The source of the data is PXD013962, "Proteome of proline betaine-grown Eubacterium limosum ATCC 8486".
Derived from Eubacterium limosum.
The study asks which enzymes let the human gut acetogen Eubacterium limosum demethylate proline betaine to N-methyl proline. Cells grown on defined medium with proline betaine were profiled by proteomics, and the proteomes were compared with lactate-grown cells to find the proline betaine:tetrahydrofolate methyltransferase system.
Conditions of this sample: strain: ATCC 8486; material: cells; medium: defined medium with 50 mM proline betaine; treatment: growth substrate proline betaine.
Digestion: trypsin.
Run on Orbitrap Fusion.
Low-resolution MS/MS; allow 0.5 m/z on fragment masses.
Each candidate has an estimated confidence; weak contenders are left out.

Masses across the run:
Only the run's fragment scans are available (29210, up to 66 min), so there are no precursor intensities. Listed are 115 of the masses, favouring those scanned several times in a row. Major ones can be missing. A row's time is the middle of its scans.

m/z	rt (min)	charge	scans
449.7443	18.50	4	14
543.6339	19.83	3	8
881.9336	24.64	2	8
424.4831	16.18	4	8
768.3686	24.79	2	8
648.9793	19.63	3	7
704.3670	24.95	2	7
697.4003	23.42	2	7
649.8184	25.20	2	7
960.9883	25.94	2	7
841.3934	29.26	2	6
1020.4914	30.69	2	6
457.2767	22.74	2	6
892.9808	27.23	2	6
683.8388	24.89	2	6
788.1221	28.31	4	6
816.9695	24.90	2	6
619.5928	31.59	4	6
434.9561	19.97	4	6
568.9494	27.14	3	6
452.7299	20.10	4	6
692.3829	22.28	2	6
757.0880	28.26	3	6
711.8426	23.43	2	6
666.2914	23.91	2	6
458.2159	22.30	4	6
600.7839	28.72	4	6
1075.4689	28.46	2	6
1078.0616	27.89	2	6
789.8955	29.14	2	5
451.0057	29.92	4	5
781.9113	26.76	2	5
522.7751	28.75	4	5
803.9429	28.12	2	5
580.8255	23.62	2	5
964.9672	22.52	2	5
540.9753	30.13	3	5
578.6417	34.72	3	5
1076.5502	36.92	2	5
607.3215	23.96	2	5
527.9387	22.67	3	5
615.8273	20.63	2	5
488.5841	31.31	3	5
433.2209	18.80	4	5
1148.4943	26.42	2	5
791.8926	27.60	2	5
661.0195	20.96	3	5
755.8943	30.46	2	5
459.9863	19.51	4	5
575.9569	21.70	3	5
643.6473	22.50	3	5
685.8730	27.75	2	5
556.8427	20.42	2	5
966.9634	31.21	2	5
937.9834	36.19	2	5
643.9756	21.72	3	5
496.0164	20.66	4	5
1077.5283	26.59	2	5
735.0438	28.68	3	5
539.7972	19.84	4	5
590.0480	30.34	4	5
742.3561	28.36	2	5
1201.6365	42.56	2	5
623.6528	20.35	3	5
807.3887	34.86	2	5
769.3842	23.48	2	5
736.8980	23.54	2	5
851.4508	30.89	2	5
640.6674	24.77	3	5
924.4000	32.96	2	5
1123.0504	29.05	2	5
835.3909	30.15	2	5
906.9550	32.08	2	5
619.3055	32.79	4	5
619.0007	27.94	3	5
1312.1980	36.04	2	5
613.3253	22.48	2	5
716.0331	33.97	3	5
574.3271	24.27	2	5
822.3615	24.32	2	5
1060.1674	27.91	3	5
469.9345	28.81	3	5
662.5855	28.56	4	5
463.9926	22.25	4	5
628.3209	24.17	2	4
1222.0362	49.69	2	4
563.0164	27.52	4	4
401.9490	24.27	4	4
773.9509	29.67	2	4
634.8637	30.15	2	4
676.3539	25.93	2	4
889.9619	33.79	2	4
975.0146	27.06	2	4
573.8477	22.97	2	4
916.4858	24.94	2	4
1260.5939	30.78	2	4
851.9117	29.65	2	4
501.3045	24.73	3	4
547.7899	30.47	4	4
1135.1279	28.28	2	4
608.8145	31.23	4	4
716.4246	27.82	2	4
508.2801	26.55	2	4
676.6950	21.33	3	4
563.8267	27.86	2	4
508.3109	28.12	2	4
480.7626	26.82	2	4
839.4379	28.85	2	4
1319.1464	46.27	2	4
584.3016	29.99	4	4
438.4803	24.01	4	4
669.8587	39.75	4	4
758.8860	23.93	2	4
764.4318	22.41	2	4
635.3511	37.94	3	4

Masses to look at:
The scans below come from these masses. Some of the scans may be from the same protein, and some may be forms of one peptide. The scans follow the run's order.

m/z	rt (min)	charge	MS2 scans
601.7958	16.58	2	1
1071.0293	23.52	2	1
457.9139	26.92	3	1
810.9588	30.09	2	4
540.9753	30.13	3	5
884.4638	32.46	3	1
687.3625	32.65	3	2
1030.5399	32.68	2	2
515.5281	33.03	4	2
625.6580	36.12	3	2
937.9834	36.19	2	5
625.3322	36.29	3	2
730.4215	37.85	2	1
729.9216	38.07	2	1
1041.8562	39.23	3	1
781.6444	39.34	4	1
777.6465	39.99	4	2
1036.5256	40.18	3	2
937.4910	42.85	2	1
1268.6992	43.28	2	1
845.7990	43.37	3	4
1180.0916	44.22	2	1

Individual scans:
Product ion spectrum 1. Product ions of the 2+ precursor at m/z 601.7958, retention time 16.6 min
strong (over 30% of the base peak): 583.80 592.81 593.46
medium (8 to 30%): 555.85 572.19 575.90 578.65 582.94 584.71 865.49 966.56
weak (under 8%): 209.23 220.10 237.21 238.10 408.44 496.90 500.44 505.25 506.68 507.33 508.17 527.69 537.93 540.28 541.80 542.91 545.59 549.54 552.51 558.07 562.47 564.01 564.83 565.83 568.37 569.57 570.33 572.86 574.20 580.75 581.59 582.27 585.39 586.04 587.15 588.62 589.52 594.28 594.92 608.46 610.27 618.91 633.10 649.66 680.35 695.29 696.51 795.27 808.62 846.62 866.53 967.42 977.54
Peaks accounted for:
| m/z | ion |
|---|---|
| 695.29 | y_6 |
| 865.49 | y_8 |
| 966.56 | y_9 |
| 552.51 | y_10^2 |
| 237.21 | b_2 |
| 680.35 | b_7 |
| 592.81 | precursor-H2O^2 |
| 866.53 | y_8 M+1 |
| 967.42 | y_9 M+1 |
Best hit: VHTGLTADC[+57.0215]TK (firm, 99%)
Source protein: Electron transfer flavoprotein subunit alpha (B2M23_01170, A0A0U3GD27)

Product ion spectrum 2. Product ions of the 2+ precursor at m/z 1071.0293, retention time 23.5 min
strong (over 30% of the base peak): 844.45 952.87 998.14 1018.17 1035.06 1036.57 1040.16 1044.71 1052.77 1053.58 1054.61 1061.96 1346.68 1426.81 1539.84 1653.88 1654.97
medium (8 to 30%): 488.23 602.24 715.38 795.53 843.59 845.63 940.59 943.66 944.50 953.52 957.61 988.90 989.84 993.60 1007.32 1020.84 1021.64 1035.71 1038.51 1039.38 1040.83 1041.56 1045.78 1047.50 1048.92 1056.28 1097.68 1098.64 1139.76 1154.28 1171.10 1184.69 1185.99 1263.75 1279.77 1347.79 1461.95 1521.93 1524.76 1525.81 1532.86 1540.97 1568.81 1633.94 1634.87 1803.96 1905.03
Relative to scan 1, the neutral mass is about 938.47 Da heavier. Moved by the same mass, divided by the ion's charge: scan 1's y_6 to 1633.94 (y_14 here), y_8 to 1803.96 (y_16 here), y_9 to 1905.03 (y_17 here), y_10^2 to 1021.64 (y_18^2 here).
Peaks accounted for:
| m/z | ion |
|---|---|
| 488.23 | y_4 |
| 602.24 | y_5 |
| 715.38 | y_6 |
| 844.45 | y_7 |
| 957.61 | y_8 |
| 1346.68 | y_11 |
| 1532.86 | y_13 |
| 1633.94 | y_14 |
| 1803.96 | y_16 |
| 1905.03 | y_17 |
| 952.87 | y_17^2 |
| 1021.64 | y_18^2 |
| 795.53 | b_8 |
| 1184.69 | b_11 |
| 1426.81 | b_13 |
| 1539.84 | b_14 |
| 1653.88 | b_15 |
| 998.14 | b_18^2 |
| 1038.51 | b_10-H2O |
| 1279.77 | b_12-H2O |
| 940.59 | y_8-NH3 or b_17^2 |
| 1061.96 | precursor-H2O^2 |
| 845.63 | y_7 M+1 |
| 1347.79 | y_11 M+1 |
| 1540.97 | b_14 M+1 |
| 1634.87 | y_14 M+1 |
| 1654.97 | b_15 M+1 |
Best hit: VHTGLTADC[+57.0215]TKLEINPEDK (firm, 99%)
Source protein: Electron transfer flavoprotein subunit alpha (B2M23_01170, A0A0U3GD27)

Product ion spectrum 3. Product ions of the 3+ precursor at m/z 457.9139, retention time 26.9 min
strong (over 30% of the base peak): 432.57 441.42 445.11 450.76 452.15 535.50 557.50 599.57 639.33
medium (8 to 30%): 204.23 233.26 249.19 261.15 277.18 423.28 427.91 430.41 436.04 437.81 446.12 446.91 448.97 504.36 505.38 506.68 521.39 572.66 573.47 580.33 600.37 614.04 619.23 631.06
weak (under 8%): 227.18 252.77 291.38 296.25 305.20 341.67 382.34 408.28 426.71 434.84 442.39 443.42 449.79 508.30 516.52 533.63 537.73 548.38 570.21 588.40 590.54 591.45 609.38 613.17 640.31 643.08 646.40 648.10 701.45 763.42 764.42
Peaks accounted for:
| m/z | ion |
|---|---|
| 504.36 | y_4 |
| 599.57 | y_11^2 |
| 643.08 | y_12^2 |
| 609.38 | b_6 |
| 305.20 | b_6^2 |
| 434.84 | b_9^2 |
| 277.18 | y_2-NH3 |
| 204.23 | y_3^2 or b_4-H2O^2 |
| 452.15 | precursor-H2O^3 |
Best hit: SSIHIAN[+0.9840]GSPLFK (firm, 98%)
Source protein: Glutamine amidotransferase (B2M23_15450, A0AAC9QW64)

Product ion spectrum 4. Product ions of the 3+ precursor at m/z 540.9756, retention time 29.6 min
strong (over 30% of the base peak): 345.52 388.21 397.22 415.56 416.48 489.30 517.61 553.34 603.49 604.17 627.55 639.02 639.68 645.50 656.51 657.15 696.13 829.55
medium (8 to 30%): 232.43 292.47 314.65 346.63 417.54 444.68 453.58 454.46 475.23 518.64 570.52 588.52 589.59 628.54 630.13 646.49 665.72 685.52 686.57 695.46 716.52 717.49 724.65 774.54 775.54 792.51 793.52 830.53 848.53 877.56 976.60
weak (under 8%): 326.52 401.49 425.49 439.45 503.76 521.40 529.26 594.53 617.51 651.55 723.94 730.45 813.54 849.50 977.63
Peaks accounted for:
| m/z | ion |
|---|---|
| 232.43 | y_2 |
| 345.52 | y_3 |
| 416.48 | y_4 |
| 588.52 | y_6 |
| 645.50 | y_7 |
| 792.51 | y_8 |
| 397.22 | y_8^2 |
| 453.58 | y_9^2 |
| 665.72 | y_13^2 |
| 292.47 | b_2 |
| 617.51 | b_5 |
| 716.52 | b_6 |
| 829.55 | b_7 |
| 415.56 | b_7^2 |
| 976.60 | b_8 |
| 603.49 | b_11^2 |
| 639.02 | b_12^2 |
| 570.52 | y_6-H2O |
| 444.68 | y_9-H2O^2 |
| 594.53 | b_11-H2O^2 |
| 630.13 | b_12-H2O^2 |
| 517.61 | y_5 or b_9^2 |
| 417.54 | y_4 M+1 |
| 646.49 | y_7 M+1 |
| 717.49 | b_6 M+1 |
| 793.52 | y_8 M+1 |
| 830.53 | b_7 M+1 |
| 977.63 | b_8 M+1 |
Best hit: YKPEVVLFGATAIGR (firm, 99%)
Source protein: Electron transfer flavoprotein subunit alpha (B2M23_01170, A0A0U3GD27)

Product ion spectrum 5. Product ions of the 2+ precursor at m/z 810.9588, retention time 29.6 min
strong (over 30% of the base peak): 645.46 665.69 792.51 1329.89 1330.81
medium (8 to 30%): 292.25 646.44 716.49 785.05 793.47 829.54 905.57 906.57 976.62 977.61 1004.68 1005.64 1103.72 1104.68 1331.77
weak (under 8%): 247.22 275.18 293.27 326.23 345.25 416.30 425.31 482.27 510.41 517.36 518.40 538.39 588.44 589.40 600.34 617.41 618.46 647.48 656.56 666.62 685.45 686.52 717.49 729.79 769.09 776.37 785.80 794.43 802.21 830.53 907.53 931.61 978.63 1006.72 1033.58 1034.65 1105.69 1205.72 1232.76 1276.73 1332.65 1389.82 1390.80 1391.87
The same neutral mass as scan 4, at another charge and at about the same time. The peaks in common include that scan's b_7, b_8, y_3, y_4, y_6, y_7, y_8 and y_13^2.
Peaks accounted for:
| m/z | ion |
|---|---|
| 345.25 | y_3 |
| 416.30 | y_4 |
| 517.36 | y_5 |
| 588.44 | y_6 |
| 645.46 | y_7 |
| 792.51 | y_8 |
| 905.57 | y_9 |
| 1004.68 | y_10 |
| 1103.72 | y_11 |
| 1232.76 | y_12 |
| 1329.89 | y_13 |
| 665.69 | y_13^2 |
| 292.25 | b_2 |
| 617.41 | b_5 |
| 716.49 | b_6 |
| 829.54 | b_7 |
| 976.62 | b_8 |
| 1033.58 | b_9 |
| 1104.68 | b_10 |
| 1205.72 | b_11 |
| 1276.73 | b_12 |
| 1389.82 | b_13 |
| 275.18 | b_2-NH3 |
| 600.34 | b_5-NH3 |
| 802.21 | precursor-H2O^2 |
| 618.46 | b_5 M+1 |
| 646.44 | y_7 M+1 |
| 717.49 | b_6 M+1 |
| 793.47 | y_8 M+1 |
| 830.53 | b_7 M+1 |
| 906.57 | y_9 M+1 |
| 977.61 | b_8 M+1 |
| 1005.64 | y_10 M+1 |
| 1034.65 | b_9 M+1 |
| 1105.69 | b_10 M+1 |
| 1330.81 | y_13 M+1 |
| 1390.80 | b_13 M+1 |
Best hit: YKPEVVLFGATAIGR (firm, 99%)
Source protein: Electron transfer flavoprotein subunit alpha (B2M23_01170, A0A0U3GD27)

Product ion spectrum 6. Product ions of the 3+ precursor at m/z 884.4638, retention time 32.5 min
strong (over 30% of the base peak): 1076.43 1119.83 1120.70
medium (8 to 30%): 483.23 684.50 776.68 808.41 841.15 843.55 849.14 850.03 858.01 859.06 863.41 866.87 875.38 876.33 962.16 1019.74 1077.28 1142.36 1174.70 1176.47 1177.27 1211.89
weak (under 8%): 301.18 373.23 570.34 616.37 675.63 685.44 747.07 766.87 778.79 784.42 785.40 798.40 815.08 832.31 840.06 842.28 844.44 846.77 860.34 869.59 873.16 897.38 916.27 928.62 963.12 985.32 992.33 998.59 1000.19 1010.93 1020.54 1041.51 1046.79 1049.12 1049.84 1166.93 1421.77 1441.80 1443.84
Peaks accounted for:
| m/z | ion |
|---|---|
| 483.23 | y_5 |
| 570.34 | y_6 |
| 1046.79 | y_10 |
| 684.50 | y_13^2 |
| 776.68 | y_15^2 |
| 841.15 | y_16^2 |
| 962.16 | y_18^2 |
| 1019.74 | y_19^2 |
| 1076.43 | y_20^2 |
| 1119.83 | y_21^2 |
| 1176.47 | y_22^2 |
| 1211.89 | y_23^2 |
| 808.41 | y_23^3 |
| 301.18 | b_3 |
| 1421.77 | b_13 |
| 928.62 | b_17^2 |
| 1041.51 | b_19^2 |
| 863.41 | b_16-NH3^2 or b_16-H2O^2 |
Best hit: NDALSLDEIEALHPSHIILSPGPGR (firm, 99%)
Source protein: Glutamine amidotransferase (B2M23_15450, A0AAC9QW64)

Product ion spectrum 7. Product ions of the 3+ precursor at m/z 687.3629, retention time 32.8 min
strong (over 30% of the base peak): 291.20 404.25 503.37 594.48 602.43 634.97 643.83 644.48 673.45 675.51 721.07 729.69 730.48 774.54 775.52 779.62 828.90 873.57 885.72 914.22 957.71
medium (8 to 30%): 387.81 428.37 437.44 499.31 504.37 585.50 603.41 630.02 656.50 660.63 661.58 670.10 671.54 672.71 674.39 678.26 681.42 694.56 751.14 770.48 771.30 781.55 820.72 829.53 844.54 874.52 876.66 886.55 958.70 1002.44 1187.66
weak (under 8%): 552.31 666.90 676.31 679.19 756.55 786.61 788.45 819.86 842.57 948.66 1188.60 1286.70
Peaks accounted for:
| m/z | ion |
|---|---|
| 291.20 | y_3 |
| 404.25 | y_4 |
| 503.37 | y_5 |
| 602.43 | y_6 |
| 673.45 | y_7 |
| 774.54 | y_8 |
| 387.81 | y_8^2 |
| 873.57 | y_9 |
| 437.44 | y_9^2 |
| 552.31 | y_11^2 |
| 781.55 | y_15^2 |
| 428.37 | b_4 |
| 499.31 | b_5 |
| 842.57 | b_8 |
| 1187.66 | b_11 |
| 594.48 | b_11^2 |
| 1286.70 | b_12 |
| 643.83 | b_12^2 |
| 694.56 | b_13^2 |
| 729.69 | b_14^2 |
| 779.62 | b_15^2 |
| 828.90 | b_16^2 |
| 885.72 | b_17^2 |
| 914.22 | b_18^2 |
| 957.71 | b_19^2 |
| 656.50 | y_7-NH3 |
| 756.55 | y_8-H2O |
| 634.97 | b_12-H2O^2 |
| 721.07 | b_14-H2O^2 |
| 770.48 | b_15-H2O^2 |
| 819.86 | b_16-H2O^2 |
| 876.66 | b_17-H2O^2 |
| 948.66 | b_19-H2O^2 |
| 1002.44 | y_19^2 or y_10 |
| 681.42 | precursor-H2O^3 |
| 504.37 | y_5 M+1 |
| 603.41 | y_6 M+1 |
| 674.39 | y_7 M+1 |
| 775.52 | y_8 M+1 |
| 874.52 | y_9 M+1 |
| 1188.60 | b_11 M+1 |
Best hit: GKELAN[+0.9840]DLDTEVTAVVLGSK (good, 85%)
Source protein: Electron transfer flavoprotein subunit alpha (B2M23_01170, A0A0U3GD27)

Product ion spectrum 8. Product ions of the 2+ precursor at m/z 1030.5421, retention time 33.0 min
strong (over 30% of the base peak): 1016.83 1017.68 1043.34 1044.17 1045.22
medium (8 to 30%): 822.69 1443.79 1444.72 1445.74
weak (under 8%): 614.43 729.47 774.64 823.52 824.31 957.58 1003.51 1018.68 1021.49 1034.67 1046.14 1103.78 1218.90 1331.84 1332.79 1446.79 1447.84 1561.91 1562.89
Peaks accounted for:
| m/z | ion |
|---|---|
| 774.64 | y_8 |
| 1103.78 | y_11 |
| 1331.84 | y_13 |
| 1561.91 | y_15 |
| 614.43 | b_6 |
| 729.47 | b_7 |
| 957.58 | b_9 |
| 1021.49 | precursor-H2O^2 |
| 1332.79 | y_13 M+1 |
| 1562.89 | y_15 M+1 |
Best hit: GKELAN[+0.9840]DLDTEVTAVVLGSK (good, 85%)
Source protein: Electron transfer flavoprotein subunit alpha (B2M23_01170, A0A0U3GD27)

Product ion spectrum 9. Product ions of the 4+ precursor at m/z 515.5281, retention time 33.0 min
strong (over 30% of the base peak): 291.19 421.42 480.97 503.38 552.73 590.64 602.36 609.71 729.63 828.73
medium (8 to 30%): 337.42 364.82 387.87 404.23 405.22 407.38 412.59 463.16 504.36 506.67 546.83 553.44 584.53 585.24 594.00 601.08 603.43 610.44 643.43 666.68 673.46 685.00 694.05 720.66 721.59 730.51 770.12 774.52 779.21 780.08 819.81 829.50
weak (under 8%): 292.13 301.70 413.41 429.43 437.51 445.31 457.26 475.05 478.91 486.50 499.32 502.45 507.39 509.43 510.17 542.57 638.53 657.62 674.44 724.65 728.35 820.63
Compared with scan 7, the neutral mass is about 0.98 Da lighter. The peaks in common include that scan's y_3, y_4, y_5, y_6, y_7, y_8, y_8^2 and y_11^2.
Peaks accounted for:
| m/z | ion |
|---|---|
| 291.19 | y_3 |
| 404.23 | y_4 |
| 503.38 | y_5 |
| 602.36 | y_6 |
| 301.70 | y_6^2 |
| 673.46 | y_7 |
| 337.42 | y_7^2 |
| 774.52 | y_8 |
| 387.87 | y_8^2 |
| 552.73 | y_11^2 |
| 609.71 | y_12^2 |
| 666.68 | y_13^2 |
| 499.32 | b_5 |
| 728.35 | b_7 |
| 364.82 | b_7^2 |
| 421.42 | b_8^2 |
| 478.91 | b_9^2 |
| 594.00 | b_11^2 |
| 643.43 | b_12^2 |
| 694.05 | b_13^2 |
| 729.63 | b_14^2 |
| 779.21 | b_15^2 |
| 828.73 | b_16^2 |
| 685.00 | b_13-H2O^2 |
| 405.22 | y_4 M+1 |
| 504.36 | y_5 M+1 |
| 603.43 | y_6 M+1 |
| 674.44 | y_7 M+1 |
Best hit: GKELANDLDTEVTAVVLGSK (firm, 99%)
Source protein: Electron transfer flavoprotein subunit alpha (B2M23_01170, A0A0U3GD27)

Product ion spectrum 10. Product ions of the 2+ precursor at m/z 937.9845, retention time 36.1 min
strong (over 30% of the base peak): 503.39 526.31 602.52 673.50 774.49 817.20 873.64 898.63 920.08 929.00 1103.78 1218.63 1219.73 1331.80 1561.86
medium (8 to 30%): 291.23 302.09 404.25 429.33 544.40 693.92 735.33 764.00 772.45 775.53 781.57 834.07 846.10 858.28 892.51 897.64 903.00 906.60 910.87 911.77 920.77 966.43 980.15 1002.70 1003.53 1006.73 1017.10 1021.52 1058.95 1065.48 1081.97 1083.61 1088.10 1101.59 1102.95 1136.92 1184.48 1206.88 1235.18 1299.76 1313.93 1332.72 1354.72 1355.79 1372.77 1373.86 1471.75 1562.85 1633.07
Relative to scan 7, this peptide measures about 185.11 Da lighter. Recurring here: that scan's y_3, y_4, y_5, y_6, y_7, y_8, y_9 and y_15^2. Moved by the same mass: scan 7's b_12 to 1101.59 (b_10 here).
Peaks accounted for:
| m/z | ion |
|---|---|
| 291.23 | y_3 |
| 404.25 | y_4 |
| 503.39 | y_5 |
| 602.52 | y_6 |
| 673.50 | y_7 |
| 774.49 | y_8 |
| 873.64 | y_9 |
| 1002.70 | y_10 |
| 1103.78 | y_11 |
| 1218.63 | y_12 |
| 1331.80 | y_13 |
| 1561.86 | y_15 |
| 781.57 | y_15^2 |
| 1633.07 | y_16 |
| 817.20 | y_16^2 |
| 429.33 | b_4 |
| 544.40 | b_5 |
| 772.45 | b_7 |
| 1101.59 | b_10 |
| 1372.77 | b_13 |
| 1471.75 | b_14 |
| 526.31 | b_5-H2O |
| 1083.61 | b_10-H2O |
| 1354.72 | b_13-H2O |
| 1355.79 | b_13-NH3 |
| 929.00 | precursor-H2O^2 |
| 775.53 | y_8 M+1 |
| 1003.53 | y_10 M+1 |
| 1219.73 | y_12 M+1 |
| 1332.72 | y_13 M+1 |
| 1373.86 | b_13 M+1 |
| 1562.85 | y_15 M+1 |
Best hit: ELAN[+0.9840]DLDTEVTAVVLGSK (good, 95%)
Source protein: Electron transfer flavoprotein subunit alpha (B2M23_01170, A0A0U3GD27)

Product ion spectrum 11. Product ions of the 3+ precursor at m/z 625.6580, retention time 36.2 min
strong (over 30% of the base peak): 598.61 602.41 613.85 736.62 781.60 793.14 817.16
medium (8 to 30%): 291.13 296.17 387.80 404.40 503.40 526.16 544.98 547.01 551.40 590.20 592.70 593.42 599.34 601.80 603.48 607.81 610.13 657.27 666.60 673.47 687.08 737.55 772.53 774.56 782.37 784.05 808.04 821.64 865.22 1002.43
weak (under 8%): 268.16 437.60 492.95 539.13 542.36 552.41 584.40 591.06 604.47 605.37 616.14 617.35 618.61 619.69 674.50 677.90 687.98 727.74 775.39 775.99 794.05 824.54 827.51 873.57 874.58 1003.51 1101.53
Same neutral mass as scan 10, at another charge and at about the same time. Recurring here: scan 10's y_3, y_4, y_5, y_6, y_7, y_8, y_15^2 and y_16^2.
Peaks accounted for:
| m/z | ion |
|---|---|
| 291.13 | y_3 |
| 404.40 | y_4 |
| 503.40 | y_5 |
| 602.41 | y_6 |
| 673.47 | y_7 |
| 774.56 | y_8 |
| 387.80 | y_8^2 |
| 610.13 | y_12^2 |
| 666.60 | y_13^2 |
| 781.60 | y_15^2 |
| 817.16 | y_16^2 |
| 657.27 | b_6 |
| 1002.43 | b_9 |
| 1101.53 | b_10 |
| 551.40 | b_10^2 |
| 601.80 | b_11^2 |
| 687.08 | b_13^2 |
| 736.62 | b_14^2 |
| 793.14 | b_15^2 |
| 821.64 | b_16^2 |
| 584.40 | y_6-H2O |
| 808.04 | y_16-H2O^2 |
| 296.17 | b_3-H2O |
| 526.16 | b_5-H2O |
| 542.36 | b_10-H2O^2 |
| 677.90 | b_13-H2O^2 |
| 784.05 | b_15-H2O^2 |
| 772.53 | b_7 or y_15-H2O^2 |
| 865.22 | b_17^2 or y_17-NH3^2 |
| 603.48 | y_6 M+1 |
| 674.50 | y_7 M+1 |
| 775.39 | y_8 M+1 |
| 1003.51 | b_9 M+1 |
Best hit: ELAN[+0.9840]DLDTEVTAVVLGSK (good, 95%)
Source protein: Electron transfer flavoprotein subunit alpha (B2M23_01170, A0A0U3GD27)

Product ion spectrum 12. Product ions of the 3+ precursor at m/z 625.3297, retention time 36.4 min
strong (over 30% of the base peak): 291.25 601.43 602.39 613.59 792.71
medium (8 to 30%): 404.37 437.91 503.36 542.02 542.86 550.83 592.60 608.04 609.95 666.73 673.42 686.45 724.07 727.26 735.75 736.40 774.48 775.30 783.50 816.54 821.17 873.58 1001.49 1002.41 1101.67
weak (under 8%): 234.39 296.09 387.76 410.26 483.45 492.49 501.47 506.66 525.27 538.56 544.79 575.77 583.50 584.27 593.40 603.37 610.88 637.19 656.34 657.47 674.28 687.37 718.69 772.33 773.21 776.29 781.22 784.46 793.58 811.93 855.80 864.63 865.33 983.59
Relative to scan 11, the neutral mass is about 0.98 Da lighter. Recurring here: scan 11's y_4, y_5, y_6, y_7, y_8, y_8^2, y_12^2 and y_13^2.
Peaks accounted for:
| m/z | ion |
|---|---|
| 291.25 | y_3 |
| 404.37 | y_4 |
| 503.36 | y_5 |
| 602.39 | y_6 |
| 673.42 | y_7 |
| 774.48 | y_8 |
| 387.76 | y_8^2 |
| 873.58 | y_9 |
| 609.95 | y_12^2 |
| 666.73 | y_13^2 |
| 724.07 | y_14^2 |
| 816.54 | y_16^2 |
| 656.34 | b_6 |
| 1001.49 | b_9 |
| 550.83 | b_10^2 |
| 601.43 | b_11^2 |
| 686.45 | b_13^2 |
| 735.75 | b_14^2 |
| 792.71 | b_15^2 |
| 821.17 | b_16^2 |
| 410.26 | b_4-H2O |
| 525.27 | b_5-H2O |
| 542.02 | b_10-H2O^2 |
| 592.60 | b_11-H2O^2 |
| 783.50 | b_15-H2O^2 |
| 811.93 | b_16-H2O^2 |
| 603.37 | y_6 M+1 |
| 674.28 | y_7 M+1 |
Best hit: ELANDLDTEVTAVVLGSK (firm, 99%)
Source protein: Electron transfer flavoprotein subunit alpha (B2M23_01170, A0A0U3GD27)

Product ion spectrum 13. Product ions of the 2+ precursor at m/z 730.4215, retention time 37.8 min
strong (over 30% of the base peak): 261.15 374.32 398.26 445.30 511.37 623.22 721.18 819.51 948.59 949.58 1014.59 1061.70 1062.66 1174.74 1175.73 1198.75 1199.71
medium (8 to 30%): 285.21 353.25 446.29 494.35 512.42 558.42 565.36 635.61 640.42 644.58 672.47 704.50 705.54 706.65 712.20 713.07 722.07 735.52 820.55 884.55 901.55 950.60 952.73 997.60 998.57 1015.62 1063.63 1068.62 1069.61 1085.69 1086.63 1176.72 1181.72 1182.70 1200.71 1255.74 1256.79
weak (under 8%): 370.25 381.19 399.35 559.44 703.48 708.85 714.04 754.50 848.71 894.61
Peaks accounted for:
| m/z | ion |
|---|---|
| 261.15 | y_3 |
| 374.32 | y_4 |
| 445.30 | y_5 |
| 558.42 | y_6 |
| 705.54 | y_7 |
| 353.25 | y_7^2 |
| 819.51 | y_8 |
| 948.59 | y_9 |
| 1061.70 | y_10 |
| 1174.74 | y_11 |
| 644.58 | y_12^2 |
| 285.21 | b_3 |
| 398.26 | b_4 |
| 511.37 | b_5 |
| 640.42 | b_6 |
| 754.50 | b_7 |
| 901.55 | b_8 |
| 1014.59 | b_9 |
| 1085.69 | b_10 |
| 1198.75 | b_11 |
| 1255.74 | b_12 |
| 635.61 | y_12-H2O^2 |
| 381.19 | b_4-NH3 |
| 494.35 | b_5-NH3 |
| 884.55 | b_8-NH3 |
| 997.60 | b_9-NH3 |
| 1068.62 | b_10-NH3 |
| 1181.72 | b_11-NH3 |
| 370.25 | a_4 |
| 721.18 | precursor-H2O^2 |
| 399.35 | b_4 M+1 |
| 446.29 | y_5 M+1 |
| 512.42 | b_5 M+1 |
| 559.44 | y_6 M+1 |
| 706.65 | y_7 M+1 |
| 820.55 | y_8 M+1 |
| 949.58 | y_9 M+1 |
| 998.57 | b_9-NH3 M+1 |
| 1015.62 | b_9 M+1 |
| 1062.66 | y_10 M+1 |
| 1069.61 | b_10-NH3 M+1 |
| 1086.63 | b_10 M+1 |
| 1175.73 | y_11 M+1 |
| 1182.70 | b_11-NH3 M+1 |
| 1199.71 | b_11 M+1 |
| 1256.79 | b_12 M+1 |
Best hit: GNIIIENFLALGGK at M+1 (firm, 99%)
Source protein: Glutamine amidotransferase (B2M23_15450, A0AAC9QW64)

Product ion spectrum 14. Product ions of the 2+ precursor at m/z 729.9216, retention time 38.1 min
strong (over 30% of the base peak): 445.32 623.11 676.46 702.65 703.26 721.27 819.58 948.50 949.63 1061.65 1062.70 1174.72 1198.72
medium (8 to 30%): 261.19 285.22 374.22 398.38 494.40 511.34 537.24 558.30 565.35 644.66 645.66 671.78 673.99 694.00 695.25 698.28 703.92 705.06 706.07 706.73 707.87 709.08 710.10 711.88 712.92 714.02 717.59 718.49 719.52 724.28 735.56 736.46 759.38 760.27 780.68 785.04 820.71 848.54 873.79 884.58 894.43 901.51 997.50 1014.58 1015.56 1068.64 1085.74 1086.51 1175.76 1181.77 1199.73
Peaks accounted for:
| m/z | ion |
|---|---|
| 261.19 | y_3 |
| 374.22 | y_4 |
| 445.32 | y_5 |
| 558.30 | y_6 |
| 819.58 | y_8 |
| 948.50 | y_9 |
| 1061.65 | y_10 |
| 1174.72 | y_11 |
| 644.66 | y_12^2 |
| 285.22 | b_3 |
| 398.38 | b_4 |
| 511.34 | b_5 |
| 901.51 | b_8 |
| 1014.58 | b_9 |
| 1085.74 | b_10 |
| 1198.72 | b_11 |
| 494.40 | b_5-NH3 |
| 736.46 | b_7-H2O |
| 884.58 | b_8-NH3 |
| 997.50 | b_9-NH3 |
| 1068.64 | b_10-NH3 |
| 1181.77 | b_11-NH3 |
| 721.27 | precursor-H2O^2 |
| 820.71 | y_8 M+1 |
| 949.63 | y_9 M+1 |
| 1015.56 | b_9 M+1 |
| 1062.70 | y_10 M+1 |
| 1175.76 | y_11 M+1 |
| 1199.73 | b_11 M+1 |
Best hit: GNIIIENFLALGGK (firm, 99%)
Source protein: Glutamine amidotransferase (B2M23_15450, A0AAC9QW64)

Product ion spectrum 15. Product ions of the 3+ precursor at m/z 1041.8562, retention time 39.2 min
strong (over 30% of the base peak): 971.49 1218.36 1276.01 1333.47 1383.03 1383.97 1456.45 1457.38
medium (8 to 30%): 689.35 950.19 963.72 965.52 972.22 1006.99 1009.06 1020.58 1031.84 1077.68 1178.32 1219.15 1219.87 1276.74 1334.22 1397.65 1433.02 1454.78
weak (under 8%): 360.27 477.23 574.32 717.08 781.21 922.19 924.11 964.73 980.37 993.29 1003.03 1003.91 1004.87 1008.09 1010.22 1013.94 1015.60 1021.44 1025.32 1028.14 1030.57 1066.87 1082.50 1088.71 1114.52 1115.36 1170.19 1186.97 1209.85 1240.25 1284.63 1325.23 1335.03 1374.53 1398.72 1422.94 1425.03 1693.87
Peaks accounted for:
| m/z | ion |
|---|---|
| 781.21 | y_13^2 |
| 963.72 | y_16^2 |
| 1077.68 | y_18^2 |
| 1218.36 | y_21^2 |
| 1276.01 | y_22^2 |
| 1333.47 | y_23^2 |
| 1383.03 | y_24^2 |
| 1456.45 | y_25^2 |
| 971.49 | y_25^3 |
| 1009.06 | y_26^3 |
| 360.27 | b_3 |
| 574.32 | b_5 |
| 689.35 | b_6 |
| 965.52 | y_25-H2O^3 or y_25-NH3^3 |
Best hit: VIM[+15.9949]VDDPALEVYTTEPYVHAFTEIINK (good, 90%)
Source protein: Electron transfer flavoprotein subunit alpha (B2M23_01170, A0A0U3GD27)

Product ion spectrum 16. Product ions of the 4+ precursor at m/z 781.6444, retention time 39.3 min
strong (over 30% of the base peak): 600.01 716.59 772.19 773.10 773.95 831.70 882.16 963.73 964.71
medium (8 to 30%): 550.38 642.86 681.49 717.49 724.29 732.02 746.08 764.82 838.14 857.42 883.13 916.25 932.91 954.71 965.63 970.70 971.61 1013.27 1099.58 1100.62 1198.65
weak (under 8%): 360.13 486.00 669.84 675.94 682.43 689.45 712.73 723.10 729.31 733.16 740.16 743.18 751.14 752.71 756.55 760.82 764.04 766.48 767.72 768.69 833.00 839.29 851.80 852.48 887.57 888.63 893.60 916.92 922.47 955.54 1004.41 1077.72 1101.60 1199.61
Same neutral mass as scan 15, in a different charge state and at about the same time. The peaks in common include that scan's b_3, b_6, y_16^2, y_18^2 and y_25^3.
Peaks accounted for:
| m/z | ion |
|---|---|
| 716.59 | y_12^2 |
| 831.70 | y_14^2 |
| 882.16 | y_15^2 |
| 963.73 | y_16^2 |
| 642.86 | y_16^3 |
| 1013.27 | y_17^2 |
| 1077.72 | y_18^2 |
| 971.61 | y_25^3 |
| 360.13 | b_3 |
| 689.45 | b_6 |
| 857.42 | b_8 |
| 970.70 | b_9 |
| 1099.58 | b_10 |
| 550.38 | b_10^2 |
| 1198.65 | b_11 |
| 600.01 | b_11^2 |
| 681.49 | b_12^2 |
| 732.02 | b_13^2 |
| 954.71 | y_16-H2O^2 |
| 838.14 | b_15-H2O^2 |
| 1100.62 | b_10 M+1 |
| 1199.61 | b_11 M+1 |
Best hit: VIM[+15.9949]VDDPALEVYTTEPYVHAFTEIINK (good, 90%)
Source protein: Electron transfer flavoprotein subunit alpha (B2M23_01170, A0A0U3GD27)

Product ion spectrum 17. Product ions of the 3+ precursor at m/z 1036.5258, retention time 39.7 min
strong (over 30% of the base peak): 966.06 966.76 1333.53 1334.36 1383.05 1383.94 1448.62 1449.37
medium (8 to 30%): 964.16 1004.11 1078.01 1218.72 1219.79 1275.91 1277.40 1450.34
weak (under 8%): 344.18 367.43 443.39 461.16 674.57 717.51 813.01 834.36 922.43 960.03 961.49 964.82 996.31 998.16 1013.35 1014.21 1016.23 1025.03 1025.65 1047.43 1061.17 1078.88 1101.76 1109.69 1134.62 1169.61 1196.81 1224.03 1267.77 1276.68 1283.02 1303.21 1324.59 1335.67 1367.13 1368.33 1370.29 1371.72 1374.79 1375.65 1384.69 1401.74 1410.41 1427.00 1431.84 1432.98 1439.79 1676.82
Against scan 15, this peptide measures about 15.99 Da lighter. The peaks in common include scan 15's y_22^2, y_23^2 and y_24^2. Shifted by that mass, divided by the ion's charge: scan 15's b_3 to 344.18, y_25^2 to 1448.62, y_25^3 to 966.06.
Peaks accounted for:
| m/z | ion |
|---|---|
| 717.51 | y_6 |
| 1431.84 | y_12 |
| 1013.35 | y_17^2 |
| 1169.61 | y_20^2 |
| 1275.91 | y_22^2 |
| 1333.53 | y_23^2 |
| 1383.05 | y_24^2 |
| 1448.62 | y_25^2 |
| 966.06 | y_25^3 |
| 344.18 | b_3 |
| 443.39 | b_4 |
| 1676.82 | b_15 |
| 1004.11 | y_17-H2O^2 |
| 1078.01 | y_18^2 or b_19-H2O^2 |
Best hit: VIMVDDPALEVYTTEPYVHAFTEIINK (good, 90%)
Source protein: Electron transfer flavoprotein subunit alpha (B2M23_01170, A0A0U3GD27)

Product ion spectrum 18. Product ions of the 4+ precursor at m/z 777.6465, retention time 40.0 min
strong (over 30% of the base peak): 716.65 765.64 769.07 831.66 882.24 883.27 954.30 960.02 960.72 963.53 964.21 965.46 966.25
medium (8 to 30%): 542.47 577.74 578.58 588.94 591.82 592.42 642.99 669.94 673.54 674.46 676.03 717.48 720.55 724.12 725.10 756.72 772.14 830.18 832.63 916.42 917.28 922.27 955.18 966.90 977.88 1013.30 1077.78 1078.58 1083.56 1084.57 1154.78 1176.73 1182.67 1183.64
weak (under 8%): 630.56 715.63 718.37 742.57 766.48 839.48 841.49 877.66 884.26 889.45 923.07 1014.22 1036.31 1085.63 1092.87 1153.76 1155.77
Same neutral mass as scan 17, in a different charge state and at about the same time. The peaks in common include scan 17's y_6, y_17^2 and y_25^3.
Peaks accounted for:
| m/z | ion |
|---|---|
| 717.48 | y_6 |
| 716.65 | y_12^2 |
| 831.66 | y_14^2 |
| 882.24 | y_15^2 |
| 963.53 | y_16^2 |
| 642.99 | y_16^3 |
| 1013.30 | y_17^2 |
| 676.03 | y_17^3 |
| 1077.78 | y_18^2 |
| 756.72 | y_19^3 |
| 966.25 | y_25^3 |
| 841.49 | b_8 |
| 1083.56 | b_10 |
| 1182.67 | b_11 |
| 724.12 | b_13^2 |
| 1153.76 | y_10-H2O |
| 772.14 | y_13-H2O^2 |
| 765.64 | b_14-H2O^2 |
| 830.18 | b_15-H2O^2 |
| 718.37 | y_6 M+1 |
| 1084.57 | b_10 M+1 |
| 1183.64 | b_11 M+1 |
Best hit: VIMVDDPALEVYTTEPYVHAFTEIINK (good, 90%)
Source protein: Electron transfer flavoprotein subunit alpha (B2M23_01170, A0A0U3GD27)

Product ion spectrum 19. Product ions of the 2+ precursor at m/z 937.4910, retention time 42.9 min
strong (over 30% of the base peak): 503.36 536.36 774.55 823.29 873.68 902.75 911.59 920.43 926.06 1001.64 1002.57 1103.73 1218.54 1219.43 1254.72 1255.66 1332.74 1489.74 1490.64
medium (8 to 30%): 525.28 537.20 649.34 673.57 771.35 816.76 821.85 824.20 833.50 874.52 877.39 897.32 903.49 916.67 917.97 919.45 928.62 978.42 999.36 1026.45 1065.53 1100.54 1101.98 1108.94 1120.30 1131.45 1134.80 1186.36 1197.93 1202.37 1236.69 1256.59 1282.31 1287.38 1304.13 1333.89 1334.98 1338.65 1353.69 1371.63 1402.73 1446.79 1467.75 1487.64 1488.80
The same neutral mass as scan 12, at another charge, but 6 min later. The peaks in common include scan 12's b_9, y_5, y_7, y_8, y_9 and y_16^2.
Peaks accounted for:
| m/z | ion |
|---|---|
| 503.36 | y_5 |
| 673.57 | y_7 |
| 774.55 | y_8 |
| 873.68 | y_9 |
| 1103.73 | y_11 |
| 1218.54 | y_12 |
| 1446.79 | y_14 |
| 816.76 | y_16^2 |
| 771.35 | b_7 |
| 1001.64 | b_9 |
| 1100.54 | b_10 |
| 1371.63 | b_13 |
| 525.28 | b_5-H2O |
| 1254.72 | b_12-H2O |
| 1353.69 | b_13-H2O |
| 928.62 | precursor-H2O^2 |
| 874.52 | y_9 M+1 |
| 1219.43 | y_12 M+1 |
Best hit: ELANDLDTEVTAVVLGSK (firm, 99%)
Source protein: Electron transfer flavoprotein subunit alpha (B2M23_01170, A0A0U3GD27)

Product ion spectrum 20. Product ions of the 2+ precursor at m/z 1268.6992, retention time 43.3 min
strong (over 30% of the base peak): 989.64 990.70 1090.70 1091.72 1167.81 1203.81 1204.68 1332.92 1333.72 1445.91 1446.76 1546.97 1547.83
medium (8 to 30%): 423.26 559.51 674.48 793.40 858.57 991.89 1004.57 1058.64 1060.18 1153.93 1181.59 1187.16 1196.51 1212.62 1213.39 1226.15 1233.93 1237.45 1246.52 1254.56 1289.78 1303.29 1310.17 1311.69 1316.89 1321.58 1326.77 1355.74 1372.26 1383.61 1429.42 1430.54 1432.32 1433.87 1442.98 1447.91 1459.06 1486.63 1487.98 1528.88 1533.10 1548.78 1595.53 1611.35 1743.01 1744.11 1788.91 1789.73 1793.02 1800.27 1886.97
Peaks accounted for:
| m/z | ion |
|---|---|
| 559.51 | y_5 |
| 793.40 | y_7 |
| 989.64 | y_9 |
| 1090.70 | y_10 |
| 1203.81 | y_11 |
| 1886.97 | y_17 |
| 1004.57 | b_9 |
| 1332.92 | b_12 |
| 1445.91 | b_13 |
| 1546.97 | b_14 |
| 1743.01 | b_16 |
| 1528.88 | b_14-H2O |
| 990.70 | y_9 M+1 |
| 1091.72 | y_10 M+1 |
| 1204.68 | y_11 M+1 |
| 1547.83 | b_14 M+1 |
Best hit: GVFVFVQQVDNVITPVSFELIGK at M+1 (good, 90%)
Source protein: Electron transfer flavoprotein subunit alpha (B2M23_01170, A0A0U3GD27)

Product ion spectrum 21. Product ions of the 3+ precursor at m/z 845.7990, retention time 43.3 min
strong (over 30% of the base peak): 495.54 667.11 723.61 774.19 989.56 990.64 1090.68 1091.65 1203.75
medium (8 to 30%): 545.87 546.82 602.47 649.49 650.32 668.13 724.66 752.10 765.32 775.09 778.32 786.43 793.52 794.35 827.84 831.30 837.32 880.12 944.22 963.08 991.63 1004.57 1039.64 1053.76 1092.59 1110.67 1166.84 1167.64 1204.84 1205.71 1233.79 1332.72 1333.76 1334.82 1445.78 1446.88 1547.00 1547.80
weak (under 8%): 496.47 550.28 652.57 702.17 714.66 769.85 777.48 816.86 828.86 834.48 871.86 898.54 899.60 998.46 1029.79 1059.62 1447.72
Peaks accounted for:
| m/z | ion |
|---|---|
| 793.52 | y_7 |
| 989.56 | y_9 |
| 495.54 | y_9^2 |
| 1090.68 | y_10 |
| 545.87 | y_10^2 |
| 1203.75 | y_11 |
| 602.47 | y_11^2 |
| 880.12 | y_16^2 |
| 944.22 | y_17^2 |
| 550.28 | b_5 |
| 649.49 | b_6 |
| 777.48 | b_7 |
| 1004.57 | b_9 |
| 1233.79 | b_11 |
| 1332.72 | b_12 |
| 667.11 | b_12^2 |
| 1445.78 | b_13 |
| 723.61 | b_13^2 |
| 1547.00 | b_14 |
| 774.19 | b_14^2 |
| 1053.76 | b_19^2 |
| 1166.84 | b_21^2 |
| 714.66 | b_13-H2O^2 |
| 794.35 | y_7 M+1 |
| 990.64 | y_9 M+1 |
| 1091.65 | y_10 M+1 |
| 1204.84 | y_11 M+1 |
| 1333.76 | b_12 M+1 |
| 1446.88 | b_13 M+1 |
| 1547.80 | b_14 M+1 |
Best hit: GVFVFVQQVDNVITPVSFELIGK (good, 90%)
Source protein: Electron transfer flavoprotein subunit alpha (B2M23_01170, A0A0U3GD27)

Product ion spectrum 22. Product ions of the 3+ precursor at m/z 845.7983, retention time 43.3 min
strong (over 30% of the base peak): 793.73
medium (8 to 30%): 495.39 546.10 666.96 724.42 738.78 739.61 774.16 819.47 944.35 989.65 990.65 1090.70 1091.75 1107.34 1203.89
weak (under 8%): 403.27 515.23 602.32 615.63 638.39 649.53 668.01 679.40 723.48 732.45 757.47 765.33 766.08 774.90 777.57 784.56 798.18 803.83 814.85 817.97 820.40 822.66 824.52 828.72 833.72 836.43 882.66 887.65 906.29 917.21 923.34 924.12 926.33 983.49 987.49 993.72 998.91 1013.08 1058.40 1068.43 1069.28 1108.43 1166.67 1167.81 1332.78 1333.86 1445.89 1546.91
Same precursor as scan 21 and at about the same time. The peaks in common include scan 21's b_14^2, y_7, y_9, y_9^2, y_10, y_10^2, y_11 and y_17^2.
Peaks accounted for:
| m/z | ion |
|---|---|
| 793.73 | y_7 |
| 989.65 | y_9 |
| 495.39 | y_9^2 |
| 1090.70 | y_10 |
| 546.10 | y_10^2 |
| 1203.89 | y_11 |
| 944.35 | y_17^2 |
| 993.72 | y_18^2 |
| 403.27 | b_4 |
| 649.53 | b_6 |
| 777.57 | b_7 |
| 1332.78 | b_12 |
| 666.96 | b_12^2 |
| 1445.89 | b_13 |
| 723.48 | b_13^2 |
| 1546.91 | b_14 |
| 774.16 | b_14^2 |
| 822.66 | b_15^2 |
| 887.65 | b_8-H2O |
| 990.65 | y_9 M+1 |
| 1091.75 | y_10 M+1 |
| 1333.86 | b_12 M+1 |
Best hit: GVFVFVQQVDNVITPVSFELIGK (good, 90%)
Source protein: Electron transfer flavoprotein subunit alpha (B2M23_01170, A0A0U3GD27)

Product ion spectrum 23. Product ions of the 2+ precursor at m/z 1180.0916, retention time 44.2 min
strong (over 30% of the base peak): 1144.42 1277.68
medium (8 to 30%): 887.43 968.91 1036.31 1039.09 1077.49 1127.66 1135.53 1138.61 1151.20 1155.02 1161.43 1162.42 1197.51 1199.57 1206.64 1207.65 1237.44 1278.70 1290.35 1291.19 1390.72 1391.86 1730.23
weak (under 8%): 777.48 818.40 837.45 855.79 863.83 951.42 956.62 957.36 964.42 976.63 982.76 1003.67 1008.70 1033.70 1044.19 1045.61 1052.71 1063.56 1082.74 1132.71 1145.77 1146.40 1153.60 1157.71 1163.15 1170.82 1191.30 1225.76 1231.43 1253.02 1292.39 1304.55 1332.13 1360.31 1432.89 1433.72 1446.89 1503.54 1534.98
Peaks accounted for:
| m/z | ion |
|---|---|
| 777.48 | y_7 |
| 1077.49 | y_10 |
| 1206.64 | y_11 |
| 1277.68 | y_12 |
| 1390.72 | y_13 |
| 1730.23 | y_16 |
| 1036.31 | y_19^2 |
| 837.45 | b_8-H2O |
| 1063.56 | b_10-H2O |
| 1170.82 | precursor-H2O^2 |
| 1278.70 | y_12 M+1 |
| 1391.86 | y_13 M+1 |
Best hit: SSLPDELLIIAEDNADEVMGVK at M+1 (good, 90%)
Source protein: Glutamine amidotransferase (B2M23_15450, A0AAC9QW64)

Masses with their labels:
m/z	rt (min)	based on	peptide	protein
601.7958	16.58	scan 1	VHTGLTADC[+57.0215]TK	Electron transfer flavoprotein subunit alpha (A0A0U3GD27)
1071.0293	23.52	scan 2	VHTGLTADC[+57.0215]TKLEINPEDK	Electron transfer flavoprotein subunit alpha (A0A0U3GD27)
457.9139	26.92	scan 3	SSIHIAN[+0.9840]GSPLFK	Glutamine amidotransferase (A0AAC9QW64)
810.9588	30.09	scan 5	YKPEVVLFGATAIGR	Electron transfer flavoprotein subunit alpha (A0A0U3GD27)
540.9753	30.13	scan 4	YKPEVVLFGATAIGR	Electron transfer flavoprotein subunit alpha (A0A0U3GD27)
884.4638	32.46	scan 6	NDALSLDEIEALHPSHIILSPGPGR	Glutamine amidotransferase (A0AAC9QW64)
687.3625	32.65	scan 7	GKELAN[+0.9840]DLDTEVTAVVLGSK	Electron transfer flavoprotein subunit alpha (A0A0U3GD27)
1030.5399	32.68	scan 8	GKELAN[+0.9840]DLDTEVTAVVLGSK	Electron transfer flavoprotein subunit alpha (A0A0U3GD27)
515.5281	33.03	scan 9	GKELANDLDTEVTAVVLGSK	Electron transfer flavoprotein subunit alpha (A0A0U3GD27)
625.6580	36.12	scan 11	ELAN[+0.9840]DLDTEVTAVVLGSK	Electron transfer flavoprotein subunit alpha (A0A0U3GD27)
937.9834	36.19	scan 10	ELAN[+0.9840]DLDTEVTAVVLGSK	Electron transfer flavoprotein subunit alpha (A0A0U3GD27)
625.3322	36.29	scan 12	ELANDLDTEVTAVVLGSK	Electron transfer flavoprotein subunit alpha (A0A0U3GD27)
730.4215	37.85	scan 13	GNIIIENFLALGGK at M+1	Glutamine amidotransferase (A0AAC9QW64)
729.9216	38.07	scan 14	GNIIIENFLALGGK	Glutamine amidotransferase (A0AAC9QW64)
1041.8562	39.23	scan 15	VIM[+15.9949]VDDPALEVYTTEPYVHAFTEIINK	Electron transfer flavoprotein subunit alpha (A0A0U3GD27)
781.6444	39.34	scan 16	VIM[+15.9949]VDDPALEVYTTEPYVHAFTEIINK	Electron transfer flavoprotein subunit alpha (A0A0U3GD27)
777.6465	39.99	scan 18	VIMVDDPALEVYTTEPYVHAFTEIINK	Electron transfer flavoprotein subunit alpha (A0A0U3GD27)
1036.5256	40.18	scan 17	VIMVDDPALEVYTTEPYVHAFTEIINK	Electron transfer flavoprotein subunit alpha (A0A0U3GD27)
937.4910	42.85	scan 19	ELANDLDTEVTAVVLGSK	Electron transfer flavoprotein subunit alpha (A0A0U3GD27)
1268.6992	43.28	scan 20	GVFVFVQQVDNVITPVSFELIGK at M+1	Electron transfer flavoprotein subunit alpha (A0A0U3GD27)
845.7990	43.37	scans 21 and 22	GVFVFVQQVDNVITPVSFELIGK	Electron transfer flavoprotein subunit alpha (A0A0U3GD27)
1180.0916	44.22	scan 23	SSLPDELLIIAEDNADEVMGVK at M+1	Glutamine amidotransferase (A0AAC9QW64)

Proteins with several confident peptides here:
- Scans 1, 2, 4, 5, 7, 8, 9, 10, 11, 12, 15, 16, 17, 18, 19, 20, 21 and 22: 7 peptides of Electron transfer flavoprotein subunit alpha (B2M23_01170, A0A0U3GD27). These scans cover residues 8-50, 66-107 and 117-135 of its 336 residues.
- Scans 3, 6, 13, 14 and 23: 4 peptides of Glutamine amidotransferase (B2M23_15450, A0AAC9QW64). These scans cover residues 31-55, 105-117, 136-157 and 178-191 of its 193 residues.